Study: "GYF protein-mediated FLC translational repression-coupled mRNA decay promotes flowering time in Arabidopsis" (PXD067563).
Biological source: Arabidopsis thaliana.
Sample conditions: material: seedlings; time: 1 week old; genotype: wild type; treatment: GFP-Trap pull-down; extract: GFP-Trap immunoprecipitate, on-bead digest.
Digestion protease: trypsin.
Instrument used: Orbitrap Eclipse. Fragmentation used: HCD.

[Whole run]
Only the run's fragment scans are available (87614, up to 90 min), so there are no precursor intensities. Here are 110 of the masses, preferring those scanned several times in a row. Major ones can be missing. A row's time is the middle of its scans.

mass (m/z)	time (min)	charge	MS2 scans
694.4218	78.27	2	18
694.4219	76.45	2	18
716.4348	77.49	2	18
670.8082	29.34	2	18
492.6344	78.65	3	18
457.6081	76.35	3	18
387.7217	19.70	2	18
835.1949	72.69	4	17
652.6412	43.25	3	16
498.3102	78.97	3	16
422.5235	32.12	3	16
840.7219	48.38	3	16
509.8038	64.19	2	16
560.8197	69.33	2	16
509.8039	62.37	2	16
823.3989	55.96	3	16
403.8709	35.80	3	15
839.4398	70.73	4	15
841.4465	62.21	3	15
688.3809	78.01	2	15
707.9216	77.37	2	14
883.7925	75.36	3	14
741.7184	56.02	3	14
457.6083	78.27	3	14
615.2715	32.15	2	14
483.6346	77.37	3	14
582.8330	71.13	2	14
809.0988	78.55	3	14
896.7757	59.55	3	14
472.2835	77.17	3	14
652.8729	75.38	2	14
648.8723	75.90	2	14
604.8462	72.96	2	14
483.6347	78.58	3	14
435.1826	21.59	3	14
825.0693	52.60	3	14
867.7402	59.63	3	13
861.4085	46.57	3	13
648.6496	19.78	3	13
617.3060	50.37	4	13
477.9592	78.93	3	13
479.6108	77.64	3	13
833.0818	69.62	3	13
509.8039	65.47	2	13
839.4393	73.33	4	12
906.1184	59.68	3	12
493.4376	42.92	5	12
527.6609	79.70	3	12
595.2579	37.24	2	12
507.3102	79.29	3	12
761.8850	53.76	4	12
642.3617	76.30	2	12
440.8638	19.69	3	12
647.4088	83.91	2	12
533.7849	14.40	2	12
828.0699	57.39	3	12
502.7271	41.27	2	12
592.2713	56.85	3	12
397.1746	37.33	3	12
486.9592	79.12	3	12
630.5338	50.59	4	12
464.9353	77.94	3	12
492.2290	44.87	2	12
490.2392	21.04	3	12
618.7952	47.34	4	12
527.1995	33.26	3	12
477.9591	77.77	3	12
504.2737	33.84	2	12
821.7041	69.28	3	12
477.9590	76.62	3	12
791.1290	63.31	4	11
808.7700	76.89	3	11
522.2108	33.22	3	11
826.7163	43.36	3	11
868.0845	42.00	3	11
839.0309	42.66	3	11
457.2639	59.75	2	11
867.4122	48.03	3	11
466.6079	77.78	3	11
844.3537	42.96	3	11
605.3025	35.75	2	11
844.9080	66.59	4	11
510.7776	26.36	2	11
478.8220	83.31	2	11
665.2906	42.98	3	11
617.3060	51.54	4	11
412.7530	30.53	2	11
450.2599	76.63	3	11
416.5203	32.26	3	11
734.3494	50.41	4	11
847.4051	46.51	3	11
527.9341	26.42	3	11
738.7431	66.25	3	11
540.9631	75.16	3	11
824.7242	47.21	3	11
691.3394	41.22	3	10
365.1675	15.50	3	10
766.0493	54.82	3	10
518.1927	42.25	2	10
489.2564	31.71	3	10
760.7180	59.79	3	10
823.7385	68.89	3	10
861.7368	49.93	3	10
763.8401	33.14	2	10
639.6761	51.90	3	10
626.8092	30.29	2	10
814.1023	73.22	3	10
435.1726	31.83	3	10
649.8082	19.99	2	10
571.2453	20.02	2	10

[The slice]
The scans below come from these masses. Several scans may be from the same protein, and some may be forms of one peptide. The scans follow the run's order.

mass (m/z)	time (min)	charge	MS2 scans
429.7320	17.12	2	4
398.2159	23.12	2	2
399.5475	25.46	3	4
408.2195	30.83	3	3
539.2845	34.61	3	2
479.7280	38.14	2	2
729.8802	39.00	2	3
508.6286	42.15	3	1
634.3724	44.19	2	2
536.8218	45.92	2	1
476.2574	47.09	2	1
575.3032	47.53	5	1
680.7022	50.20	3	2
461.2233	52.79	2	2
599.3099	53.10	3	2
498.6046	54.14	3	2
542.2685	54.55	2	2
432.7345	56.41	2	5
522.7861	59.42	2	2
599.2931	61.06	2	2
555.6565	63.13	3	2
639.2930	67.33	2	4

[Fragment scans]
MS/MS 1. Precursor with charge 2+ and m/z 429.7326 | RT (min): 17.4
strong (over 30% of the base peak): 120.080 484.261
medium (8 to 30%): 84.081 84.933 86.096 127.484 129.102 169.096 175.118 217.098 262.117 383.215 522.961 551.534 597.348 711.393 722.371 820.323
Best hit: FNLTHAR
Reliability: secure, 99%
Could also be: none
Source protein: Oxalate--CoA ligase (AAE3, Q9SMT7)
Fragment assignments:
y1: 175.118
y3: 383.215
y4: 484.261
y5: 597.348
y6: 711.393
b2: 262.117
imm(L/I): 86.096
imm(F): 120.080

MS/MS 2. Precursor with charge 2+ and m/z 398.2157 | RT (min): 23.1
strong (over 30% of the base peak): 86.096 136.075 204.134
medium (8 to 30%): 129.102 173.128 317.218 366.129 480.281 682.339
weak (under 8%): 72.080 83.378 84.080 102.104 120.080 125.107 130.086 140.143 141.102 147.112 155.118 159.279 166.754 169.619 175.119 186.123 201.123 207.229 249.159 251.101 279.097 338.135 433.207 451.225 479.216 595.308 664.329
Best hit: LSDYIGK
Reliability: secure, 99%
Could also be: none
Source protein: 2-Cys peroxiredoxin BAS1, chloroplastic (BAS1, Q96291)
Fragment assignments:
y1: 147.112
y2: 204.134
y3: 317.218
y4: 480.281
y5: 595.308
y6: 682.339
b2: 201.123
b4: 479.216
y1-H2O: 129.102
y1-NH3: 130.086
y2-H2O: 186.123
y6-H2O: 664.329
a2: 173.128
DY-CO internal: 251.101
DY internal: 279.097
SDY internal: 366.129
imm(K-NH3): 84.080
imm(L/I): 86.096
imm(Y): 136.075

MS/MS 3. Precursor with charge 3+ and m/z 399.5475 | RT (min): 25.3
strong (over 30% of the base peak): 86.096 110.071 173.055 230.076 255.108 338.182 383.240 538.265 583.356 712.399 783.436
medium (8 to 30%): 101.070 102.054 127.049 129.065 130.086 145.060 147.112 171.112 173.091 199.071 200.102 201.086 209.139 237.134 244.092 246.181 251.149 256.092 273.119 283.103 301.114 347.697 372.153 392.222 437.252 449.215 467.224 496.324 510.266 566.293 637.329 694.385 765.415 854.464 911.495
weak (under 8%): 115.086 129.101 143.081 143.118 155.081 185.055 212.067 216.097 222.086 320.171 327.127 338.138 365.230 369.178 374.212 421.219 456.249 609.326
Best hit: LGDGAAESLHVK
Reliability: secure, 99%
Could also be: none
Source protein: Fructose-bisphosphate aldolase 8, cytosolic (FBA8, Q9LF98)
Fragment assignments:
y1: 147.112
y2: 246.181
y3: 383.240
y4: 496.324
y5: 583.356
y6: 712.399
y7: 783.436
y7(2+): 392.222
y8: 854.464
y9: 911.495
y9(2+): 456.249
b2: 171.112
y1-H2O: 129.101
y1-NH3: 130.086
y3-H2O: 365.230
y6-H2O: 694.385
y6-H2O(2+): 347.697
b6-H2O: 467.224
a2: 143.118
GA-CO internal: 101.070
AA-CO internal: 115.086
GA internal: 129.065
AA internal: 143.081
GD-CO internal: 145.060
GD internal: 173.055
AE-CO internal: 173.091
GAA internal: 200.102
AE internal: 201.086
HV-CO internal: 209.139
GDG internal: 230.076
HV internal: 237.134
DGA internal: 244.092
LH internal: 251.149
GDGA internal: 301.114
SLH-H2O internal: 320.171
SLH internal: 338.182
SLHV internal: 437.252
imm(L/I): 86.096
imm(E): 102.054
imm(H): 110.071

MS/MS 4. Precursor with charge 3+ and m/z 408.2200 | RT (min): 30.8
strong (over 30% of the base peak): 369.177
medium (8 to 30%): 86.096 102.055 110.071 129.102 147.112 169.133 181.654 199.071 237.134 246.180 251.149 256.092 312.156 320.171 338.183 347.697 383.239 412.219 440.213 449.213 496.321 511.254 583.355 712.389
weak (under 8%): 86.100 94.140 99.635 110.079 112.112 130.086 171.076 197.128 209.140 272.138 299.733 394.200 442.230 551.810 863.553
Relative to scan 3, the neutral mass is about 26.02 Da heavier. Recurring here: scan 3's y1, y2, y3, y4, y5 and y6. Moved by the same mass: scan 3's b2 to 197.128.
Best hit: [Delta:H(2)C(2)]-LGDGAAESLHVK
Reliability: probable, 90%
Could also be: none
Source protein: Fructose-bisphosphate aldolase 8, cytosolic (FBA8, Q9LF98)
Fragment assignments:
y1: 147.112
y2: 246.180
y3: 383.239
y4: 496.321
y5: 583.355
y6: 712.389
b2: 197.128
b3: 312.156
b4: 369.177
b5: 440.213
b6: 511.254
y1-H2O: 129.102
y1-NH3: 130.086
y6-H2O(2+): 347.697
a1: 112.112
a2: 169.133
a5: 412.219
HV-CO internal: 209.140
HV internal: 237.134
LH internal: 251.149
SLH-H2O internal: 320.171
SLH internal: 338.183
imm(L/I): 86.096
imm(E): 102.055
imm(H): 110.071

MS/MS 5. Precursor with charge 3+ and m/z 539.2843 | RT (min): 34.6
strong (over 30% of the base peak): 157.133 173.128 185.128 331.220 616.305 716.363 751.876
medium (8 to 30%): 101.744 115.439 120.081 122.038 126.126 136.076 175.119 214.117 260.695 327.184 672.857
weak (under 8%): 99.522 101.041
Best hit: LASINVENVETN[Deamidated]RR
Reliability: favoured, 80%
Could also be: LASINVEN[Deamidated]VETNRR (outside chance, 5%); none of these (outside chance, 15%)
The doubt is over which residue is modified.
Source protein: Fructose-bisphosphate aldolase 8, cytosolic (FBA8, Q9LF98)
Fragment assignments, assuming the first:
y1: 175.119
y2: 331.220
y10(2+): 616.305
y12(2+): 716.363
y13(2+): 751.876
b2: 185.128
a2: 157.133
NV internal: 214.117

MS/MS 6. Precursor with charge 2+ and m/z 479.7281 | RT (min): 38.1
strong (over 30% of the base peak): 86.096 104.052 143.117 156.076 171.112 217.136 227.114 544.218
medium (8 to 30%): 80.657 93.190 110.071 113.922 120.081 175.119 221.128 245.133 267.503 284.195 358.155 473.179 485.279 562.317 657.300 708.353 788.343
Best hit: AVMLADMAH
Reliability: secure, 99%
Could also be: none
Source protein: Serine hydroxymethyltransferase 1, mitochondrial (SHM1, Q9SZJ5) (or a close relative)
Fragment assignments:
y1: 156.076
y2: 227.114
y3: 358.155
y4: 473.179
y5: 544.218
y6: 657.300
y7: 788.343
b2: 171.112
a2: 143.117
ML-CO internal: 217.136
ML internal: 245.133
imm(L/I): 86.096
imm(M): 104.052
imm(H): 110.071

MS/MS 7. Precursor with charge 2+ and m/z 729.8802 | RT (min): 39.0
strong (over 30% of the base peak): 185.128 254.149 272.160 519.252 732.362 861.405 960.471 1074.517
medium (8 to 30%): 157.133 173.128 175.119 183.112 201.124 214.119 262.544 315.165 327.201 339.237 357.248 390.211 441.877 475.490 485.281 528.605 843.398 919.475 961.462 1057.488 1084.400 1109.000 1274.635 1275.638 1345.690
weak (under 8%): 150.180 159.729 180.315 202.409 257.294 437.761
Best hit: LASINVENVETNR
Reliability: secure, 99%
Could also be: none
Source protein: Fructose-bisphosphate aldolase 8, cytosolic (FBA8, Q9LF98)
Fragment assignments:
y1: 175.119
y3: 390.211
y4: 519.252
y6: 732.362
y7: 861.405
y8: 960.471
y9: 1074.517
y11: 1274.635
b2: 185.128
b3: 272.160
y7-H2O: 843.398
y9-NH3: 1057.488
b3-H2O: 254.149
a2: 157.133
SI-CO internal: 173.128
SI-H2O internal: 183.112
SI internal: 201.124
NV internal: 214.119
SIN internal: 315.165
INV internal: 327.201
y11 isotope: 1275.638

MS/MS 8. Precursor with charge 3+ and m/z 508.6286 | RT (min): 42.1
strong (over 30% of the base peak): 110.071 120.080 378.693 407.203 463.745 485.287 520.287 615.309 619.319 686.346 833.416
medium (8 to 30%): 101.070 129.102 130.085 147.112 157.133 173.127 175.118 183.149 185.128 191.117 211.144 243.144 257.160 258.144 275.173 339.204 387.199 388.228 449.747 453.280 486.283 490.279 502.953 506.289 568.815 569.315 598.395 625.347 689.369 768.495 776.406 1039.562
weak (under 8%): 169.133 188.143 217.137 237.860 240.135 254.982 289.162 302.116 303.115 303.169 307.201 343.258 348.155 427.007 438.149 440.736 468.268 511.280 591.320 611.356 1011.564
Best hit: RVSFEHGLLPIQK
Reliability: secure, 99%
Could also be: none
Source protein: TBCC domain-containing protein 1 (AXX17_At3g52470, A0A178VHF8)
Fragment assignments:
y1: 147.112
y2: 275.173
y5: 598.395
y7: 768.495
y8(2+): 453.280
b4: 490.279
b5: 619.319
b6(2+): 378.693
b7(2+): 407.203
b8(2+): 463.745
b9: 1039.562
b9(2+): 520.287
b10(2+): 568.815
b11(2+): 625.347
y1-H2O: 129.102
y1-NH3: 130.085
y2-H2O: 257.160
y2-NH3: 258.144
b2-NH3(2+): 120.080
b9-H2O(2+): 511.280
a5: 591.320
p-NH3(3+): 502.953
LP-CO internal: 183.149
LP internal: 211.144
PIQ internal: 339.204
imm(Q): 101.070
imm(H): 110.071
b10(2+) isotope: 569.315

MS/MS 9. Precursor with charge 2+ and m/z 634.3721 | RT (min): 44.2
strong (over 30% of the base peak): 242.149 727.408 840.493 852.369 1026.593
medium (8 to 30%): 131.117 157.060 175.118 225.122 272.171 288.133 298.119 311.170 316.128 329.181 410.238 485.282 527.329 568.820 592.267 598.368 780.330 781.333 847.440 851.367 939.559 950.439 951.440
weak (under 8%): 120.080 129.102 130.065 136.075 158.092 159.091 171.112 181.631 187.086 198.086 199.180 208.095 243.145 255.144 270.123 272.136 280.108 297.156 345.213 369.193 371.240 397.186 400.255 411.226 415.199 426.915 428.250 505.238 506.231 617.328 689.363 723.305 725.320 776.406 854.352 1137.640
Best hit: IQSVIEAGVVPR
Reliability: secure, 99%
Could also be: none
Source protein: Importin subunit alpha-2 (IMPA2, F4JL11) (or a close relative)
Fragment assignments:
y1: 175.118
y2: 272.171
y3: 371.240
y5: 527.329
y6: 598.368
y7: 727.408
y8: 840.493
y9: 939.559
y10: 1026.593
b2: 242.149
b3: 329.181
b4: 428.250
y1-NH3: 158.092
y2-NH3: 255.144
y11-H2O(2+): 568.820
b2-NH3: 225.122
b3-H2O: 311.170
b4-H2O: 410.238
b4-NH3: 411.226
a4: 400.255

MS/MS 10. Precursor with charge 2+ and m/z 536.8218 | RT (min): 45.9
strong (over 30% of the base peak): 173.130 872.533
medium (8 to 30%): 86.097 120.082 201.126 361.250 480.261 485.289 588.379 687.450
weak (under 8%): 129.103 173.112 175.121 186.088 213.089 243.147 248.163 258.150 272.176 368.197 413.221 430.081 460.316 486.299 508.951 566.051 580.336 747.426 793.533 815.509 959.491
Best hit: SLGGAVGAVLTK
Reliability: secure, 99%
Could also be: none
Source protein: Alpha/beta hydrolase domain-containing protein WAV2 (WAV2, Q8RXP6)
Fragment assignments:
y2: 248.163
y3: 361.250
y4: 460.316
y6: 588.379
y7: 687.450
y9: 815.509
y10: 872.533
b2: 201.126
b3: 258.150
y1-H2O: 129.103
b5-H2O: 368.197
a2: 173.130
GGA internal: 186.088
imm(L/I): 86.097

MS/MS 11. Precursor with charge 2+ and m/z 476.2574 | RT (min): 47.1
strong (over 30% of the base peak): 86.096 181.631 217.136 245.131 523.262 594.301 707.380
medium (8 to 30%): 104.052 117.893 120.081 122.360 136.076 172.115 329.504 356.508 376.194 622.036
Best hit: MLIAFGSGR
Reliability: secure, 99%
Could also be: none
Source protein: Cytochrome P450 81F4 (CYP81F4, Q9SZU1)
Fragment assignments:
y4: 376.194
y5: 523.262
y6: 594.301
y7: 707.380
b2: 245.131
a2: 217.136
imm(L/I): 86.096
imm(M): 104.052
imm(F): 120.081

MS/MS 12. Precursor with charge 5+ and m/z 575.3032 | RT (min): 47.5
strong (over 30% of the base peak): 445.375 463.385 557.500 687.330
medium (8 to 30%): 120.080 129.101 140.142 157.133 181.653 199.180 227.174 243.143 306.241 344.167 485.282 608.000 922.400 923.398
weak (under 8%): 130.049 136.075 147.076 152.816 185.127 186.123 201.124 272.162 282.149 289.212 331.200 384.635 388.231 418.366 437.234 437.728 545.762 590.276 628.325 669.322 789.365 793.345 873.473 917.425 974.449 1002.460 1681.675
Best hit: ALSDHHVLLEGTLLKPNM[Oxidation]VTPGSDSPK
Reliability: uncertain, 60%
Could also be: none of these (uncertain, 40%)
Source protein: Fructose-bisphosphate aldolase 8, cytosolic (FBA8, Q9LF98), if the peptide is right
Fragment assignments:
y3: 331.200
y6: 590.276
y7: 687.330
y7(2+): 344.167
b2: 185.127
b3: 272.162
b8: 873.473
b8(2+): 437.234
y1-H2O: 129.101
y7-H2O: 669.322
b12-H2O(2+): 628.325
a2: 157.133

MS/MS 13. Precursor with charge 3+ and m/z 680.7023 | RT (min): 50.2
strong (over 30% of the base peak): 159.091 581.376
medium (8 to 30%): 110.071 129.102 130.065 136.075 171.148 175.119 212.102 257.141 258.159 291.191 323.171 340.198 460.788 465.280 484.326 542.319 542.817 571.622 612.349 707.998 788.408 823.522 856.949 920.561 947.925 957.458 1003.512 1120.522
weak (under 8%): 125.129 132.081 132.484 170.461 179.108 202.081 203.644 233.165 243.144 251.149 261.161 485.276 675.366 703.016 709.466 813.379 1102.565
Best hit: LTLHFTEDYPNKPPIVR
Reliability: secure, 99%
Could also be: none
Source protein: Ubiquitin-conjugating enzyme E2 3 (UBC3, P42746)
Fragment assignments:
y1: 175.119
y4: 484.326
y5: 581.376
y5(2+): 291.191
y6: 709.466
y7: 823.522
y8: 920.561
y8(2+): 460.788
y9(2+): 542.319
y13(2+): 788.408
y14(2+): 856.949
b4: 465.280
b5: 612.349
b8: 957.458
b9: 1120.522
PN internal: 212.102
NK internal: 243.144
LH internal: 251.149
PNK internal: 340.198
imm(H): 110.071
imm(Y): 136.075

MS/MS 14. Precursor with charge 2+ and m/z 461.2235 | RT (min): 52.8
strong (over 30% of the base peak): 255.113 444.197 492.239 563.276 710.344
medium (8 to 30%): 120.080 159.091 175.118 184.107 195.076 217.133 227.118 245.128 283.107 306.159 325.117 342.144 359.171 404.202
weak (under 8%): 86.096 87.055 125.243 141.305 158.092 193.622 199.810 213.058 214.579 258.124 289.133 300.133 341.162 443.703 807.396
Best hit: NPFAWMR
Reliability: secure, 99%
Could also be: none
Source protein: Hyperosmolality-gated Ca2+ permeable channel 3.1 (OSCA3.1, Q9C8G5)
Fragment assignments:
y1: 175.118
y2: 306.159
y3: 492.239
y4: 563.276
y5: 710.344
y6: 807.396
y6(2+): 404.202
b3: 359.171
y1-NH3: 158.092
y2-NH3: 289.133
b2-NH3: 195.076
b3-H2O: 341.162
b3-NH3: 342.144
a1: 87.055
a2: 184.107
PF-CO internal: 217.133
PF internal: 245.128
AW internal: 258.124
imm(F): 120.080
imm(W): 159.091

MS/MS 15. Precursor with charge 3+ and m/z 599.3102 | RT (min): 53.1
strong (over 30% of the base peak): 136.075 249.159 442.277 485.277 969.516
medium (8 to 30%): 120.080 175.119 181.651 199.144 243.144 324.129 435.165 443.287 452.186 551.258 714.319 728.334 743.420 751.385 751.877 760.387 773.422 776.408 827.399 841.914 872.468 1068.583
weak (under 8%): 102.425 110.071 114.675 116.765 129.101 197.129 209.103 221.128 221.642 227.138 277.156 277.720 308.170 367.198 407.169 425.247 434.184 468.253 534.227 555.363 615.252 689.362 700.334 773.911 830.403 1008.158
Best hit: LYQDAHVPEGMLPGIR
Reliability: secure, 99%
Could also be: none
Source protein: Phospholipase D beta 1 (PLDBETA1, P93733)
Fragment assignments:
y1: 175.119
y4: 442.277
y4(2+): 221.642
y5: 555.363
y7: 743.420
y8: 872.468
y9: 969.516
y10: 1068.583
y14(2+): 760.387
y15(2+): 841.914
b2: 277.156
b6: 728.334
b7: 827.399
y4-NH3: 425.247
y14-H2O(2+): 751.385
y14-NH3(2+): 751.877
a2: 249.159
VP internal: 197.129
AH internal: 209.103
AHV internal: 308.170
DAH internal: 324.129
QDAH internal: 452.186
imm(H): 110.071
imm(Y): 136.075

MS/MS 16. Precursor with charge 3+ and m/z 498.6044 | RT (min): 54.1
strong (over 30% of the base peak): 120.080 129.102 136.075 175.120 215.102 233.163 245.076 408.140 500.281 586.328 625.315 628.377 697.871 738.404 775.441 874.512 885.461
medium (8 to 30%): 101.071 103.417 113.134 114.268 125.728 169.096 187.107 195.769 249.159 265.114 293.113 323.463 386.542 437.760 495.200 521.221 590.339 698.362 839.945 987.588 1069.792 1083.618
Best hit: VDEYIVFKPLDR
Reliability: secure, 99%
Could also be: none
Source protein: Chaperone protein ClpB3, chloroplastic (CLPB3, Q9LF37)
Fragment assignments:
y1: 175.120
y4: 500.281
y5: 628.377
y6: 775.441
y7: 874.512
y7(2+): 437.760
y8: 987.588
y11(2+): 697.871
b2: 215.102
a2: 187.107
DE internal: 245.076
EY internal: 293.113
DEY internal: 408.140
DEYI internal: 521.221
imm(F): 120.080
imm(Y): 136.075

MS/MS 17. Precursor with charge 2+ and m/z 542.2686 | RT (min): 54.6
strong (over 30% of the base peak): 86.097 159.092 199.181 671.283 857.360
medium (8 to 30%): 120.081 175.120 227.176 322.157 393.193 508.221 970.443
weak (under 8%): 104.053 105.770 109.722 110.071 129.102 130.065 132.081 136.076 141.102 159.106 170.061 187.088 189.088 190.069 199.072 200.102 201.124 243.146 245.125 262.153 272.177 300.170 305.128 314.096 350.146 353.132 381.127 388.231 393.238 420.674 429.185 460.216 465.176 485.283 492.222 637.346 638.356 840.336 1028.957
Best hit: ILWYDMSR
Reliability: secure, 99%
Could also be: none
Source protein: Protein RISC-INTERACTING CLEARING 3'-5' EXORIBONUCLEASE 1 (RICE1, Q9SF21)
Fragment assignments:
y1: 175.120
y2: 262.153
y3: 393.193
y4: 508.221
y5: 671.283
y6: 857.360
y6(2+): 429.185
y7: 970.443
b2: 227.176
y2-NH3: 245.125
y6-NH3: 840.336
y6-NH3(2+): 420.674
a2: 199.181
LW-CO internal: 272.177
LW internal: 300.170
WYD internal: 465.176
imm(L/I): 86.097
imm(M): 104.053
imm(Y): 136.076
imm(W): 159.092

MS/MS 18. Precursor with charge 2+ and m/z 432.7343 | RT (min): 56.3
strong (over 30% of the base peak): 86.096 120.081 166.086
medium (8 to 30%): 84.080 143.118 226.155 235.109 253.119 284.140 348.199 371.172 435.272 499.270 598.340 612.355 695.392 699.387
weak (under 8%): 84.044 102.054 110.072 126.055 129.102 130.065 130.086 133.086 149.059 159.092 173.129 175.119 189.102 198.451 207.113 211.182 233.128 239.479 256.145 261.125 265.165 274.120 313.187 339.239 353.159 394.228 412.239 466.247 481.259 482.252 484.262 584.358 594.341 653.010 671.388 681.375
Best hit: KPWSLSF
Reliability: probable, 95%
Could also be: none
Source protein: Fructose-bisphosphate aldolase 8, cytosolic (FBA8, Q9LF98) (or a close relative)
Fragment assignments:
y1: 166.086
y2: 253.119
b2: 226.155
b3: 412.239
b4: 499.270
b5: 612.355
b6: 699.387
y2-H2O: 235.109
y3-H2O: 348.199
b3-H2O: 394.228
b4-H2O: 481.259
b4-NH3: 482.252
b5-H2O: 594.341
b6-H2O: 681.375
a5: 584.358
a6: 671.388
PW-CO internal: 256.145
WS internal: 274.120
PW internal: 284.140
PWS internal: 371.172
PWSL internal: 484.262
imm(K-NH3): 84.080
imm(L/I): 86.096
imm(F): 120.081
imm(W): 159.092

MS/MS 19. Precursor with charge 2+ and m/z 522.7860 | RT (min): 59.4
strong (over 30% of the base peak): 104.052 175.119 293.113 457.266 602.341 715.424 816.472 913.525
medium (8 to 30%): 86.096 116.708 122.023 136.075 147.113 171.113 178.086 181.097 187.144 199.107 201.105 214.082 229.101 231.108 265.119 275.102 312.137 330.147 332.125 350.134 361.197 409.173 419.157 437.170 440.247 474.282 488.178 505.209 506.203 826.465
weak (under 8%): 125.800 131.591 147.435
Best hit: MPTIQLWR
Reliability: secure, 99%
Could also be: none
Source protein: Thioredoxin-like 3-2, chloroplastic (WCRKC2, Q8VZT6)
Fragment assignments:
y1: 175.119
y2: 361.197
y3: 474.282
y4: 602.341
y5: 715.424
y6: 816.472
y7: 913.525
y7(2+): 457.266
b2: 229.101
b3: 330.147
b3-H2O: 312.137
a2: 201.105
PT-CO internal: 171.113
PT-H2O internal: 181.097
PT internal: 199.107
PTIQ internal: 440.247
imm(L/I): 86.096
imm(M): 104.052

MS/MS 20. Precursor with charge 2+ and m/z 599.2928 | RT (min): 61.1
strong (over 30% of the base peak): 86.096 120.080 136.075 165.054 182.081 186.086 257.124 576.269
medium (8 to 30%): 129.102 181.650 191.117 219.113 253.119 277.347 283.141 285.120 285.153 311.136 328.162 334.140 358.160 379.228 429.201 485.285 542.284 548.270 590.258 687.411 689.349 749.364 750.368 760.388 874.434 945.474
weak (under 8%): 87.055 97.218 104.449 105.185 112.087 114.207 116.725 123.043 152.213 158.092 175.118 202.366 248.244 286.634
Best hit: FADELIANAAY
Reliability: secure, 99%
Could also be: none
Source protein: Fructose-bisphosphate aldolase 8, cytosolic (FBA8, Q9LF98) (or a close relative)
Fragment assignments:
y1: 182.081
y2: 253.119
b2: 219.113
b3: 334.140
b5: 576.269
b6: 689.349
b7: 760.388
b8: 874.434
b9: 945.474
a2: 191.117
a5: 548.270
AN-CO internal: 158.092
AN internal: 186.086
ANA internal: 257.124
ANAA internal: 328.162
DEL internal: 358.160
ADEL internal: 429.201
imm(L/I): 86.096
imm(N): 87.055
imm(F): 120.080
imm(Y): 136.075

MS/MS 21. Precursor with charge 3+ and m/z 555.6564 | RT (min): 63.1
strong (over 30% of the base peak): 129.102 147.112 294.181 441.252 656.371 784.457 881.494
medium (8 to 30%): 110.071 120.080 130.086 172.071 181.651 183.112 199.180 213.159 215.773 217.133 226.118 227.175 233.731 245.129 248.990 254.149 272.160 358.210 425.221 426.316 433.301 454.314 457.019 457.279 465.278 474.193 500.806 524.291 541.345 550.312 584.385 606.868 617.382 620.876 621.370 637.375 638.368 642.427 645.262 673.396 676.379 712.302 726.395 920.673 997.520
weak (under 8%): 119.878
Best hit: RLALSDKPFLVMFK
Reliability: secure, 99%
Could also be: none
Source protein: Kunitz trypsin inhibitor 4 (KTI4, Q8RXD5)
Fragment assignments:
y1: 147.112
y2: 294.181
y3: 425.221
y4: 524.291
y5: 637.375
y7: 881.494
y7(2+): 441.252
b4: 454.314
b5: 541.345
b6: 656.371
b7: 784.457
b11(2+): 620.876
y1-H2O: 129.102
y1-NH3: 130.086
b6-H2O: 638.368
a4: 426.316
LV internal: 213.159
PF-CO internal: 217.133
PF internal: 245.129
ALS-H2O internal: 254.149
ALS internal: 272.160
PFL internal: 358.210
PFLV internal: 457.279
imm(F): 120.080

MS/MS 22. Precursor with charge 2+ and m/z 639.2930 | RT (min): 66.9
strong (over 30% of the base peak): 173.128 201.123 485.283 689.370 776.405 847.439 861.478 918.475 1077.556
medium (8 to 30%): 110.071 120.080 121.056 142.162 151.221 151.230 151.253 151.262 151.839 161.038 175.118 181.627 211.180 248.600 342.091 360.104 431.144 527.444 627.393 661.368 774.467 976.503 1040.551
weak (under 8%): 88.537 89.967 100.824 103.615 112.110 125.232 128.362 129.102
Best hit: EDDAANVVAM[Oxidation]AR
Reliability: probable, 85%
Could also be: none of these (outside chance, 15%)
Source protein: Putative ATPase, plasma membrane-like (At4g11730, Q9T0E0)
Fragment assignments:
y1: 175.118
y7: 776.405
y8: 847.439
y9: 918.475
b3: 360.104
b4: 431.144
b3-H2O: 342.091

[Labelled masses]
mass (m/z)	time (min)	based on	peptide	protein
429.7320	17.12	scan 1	FNLTHAR	AAE3
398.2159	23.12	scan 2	LSDYIGK	BAS1
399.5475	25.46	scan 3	LGDGAAESLHVK	FBA8
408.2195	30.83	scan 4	[Delta:H(2)C(2)]-LGDGAAESLHVK	FBA8
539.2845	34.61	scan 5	LASINVENVETN[Deamidated]RR (site uncertain)	FBA8
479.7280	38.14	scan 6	AVMLADMAH	SHM1 (or a close relative)
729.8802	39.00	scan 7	LASINVENVETNR	FBA8
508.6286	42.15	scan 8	RVSFEHGLLPIQK	TBCC domain-containing protein 1 (A0A178VHF8)
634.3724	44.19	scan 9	IQSVIEAGVVPR	IMPA2 (or a close relative)
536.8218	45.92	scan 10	SLGGAVGAVLTK	WAV2
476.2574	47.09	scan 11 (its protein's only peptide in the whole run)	MLIAFGSGR	CYP81F4 (rests on one peptide)
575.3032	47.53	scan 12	ALSDHHVLLEGTLLKPNM[Oxidation]VTPGSDSPK (uncertain)	FBA8, if the peptide is right
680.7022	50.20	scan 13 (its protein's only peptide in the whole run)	LTLHFTEDYPNKPPIVR	UBC3 (rests on one peptide)
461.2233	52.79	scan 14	NPFAWMR	OSCA3.1
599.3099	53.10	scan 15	LYQDAHVPEGMLPGIR	PLDBETA1
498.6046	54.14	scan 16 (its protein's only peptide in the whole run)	VDEYIVFKPLDR	CLPB3 (rests on one peptide)
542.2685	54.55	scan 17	ILWYDMSR	RICE1
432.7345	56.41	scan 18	KPWSLSF	FBA8 (or a close relative)
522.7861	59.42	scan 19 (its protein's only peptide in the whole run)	MPTIQLWR	WCRKC2 (rests on one peptide)
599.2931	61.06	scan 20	FADELIANAAY	FBA8 (or a close relative)
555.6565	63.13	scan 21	RLALSDKPFLVMFK	KTI4
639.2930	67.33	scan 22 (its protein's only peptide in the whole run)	EDDAANVVAM[Oxidation]AR	At4g11730 (rests on one peptide)

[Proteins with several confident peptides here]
- Scans 3, 4, 5, 7, 18 and 20: 5 peptides of Fructose-bisphosphate aldolase 8, cytosolic (FBA8, Q9LF98). These scans cover residues 8-18, 40-53, 288-294 and 343-354 of its 358 residues. 2 of the peptides could also come from a close relative. Scan 12 may belong here too.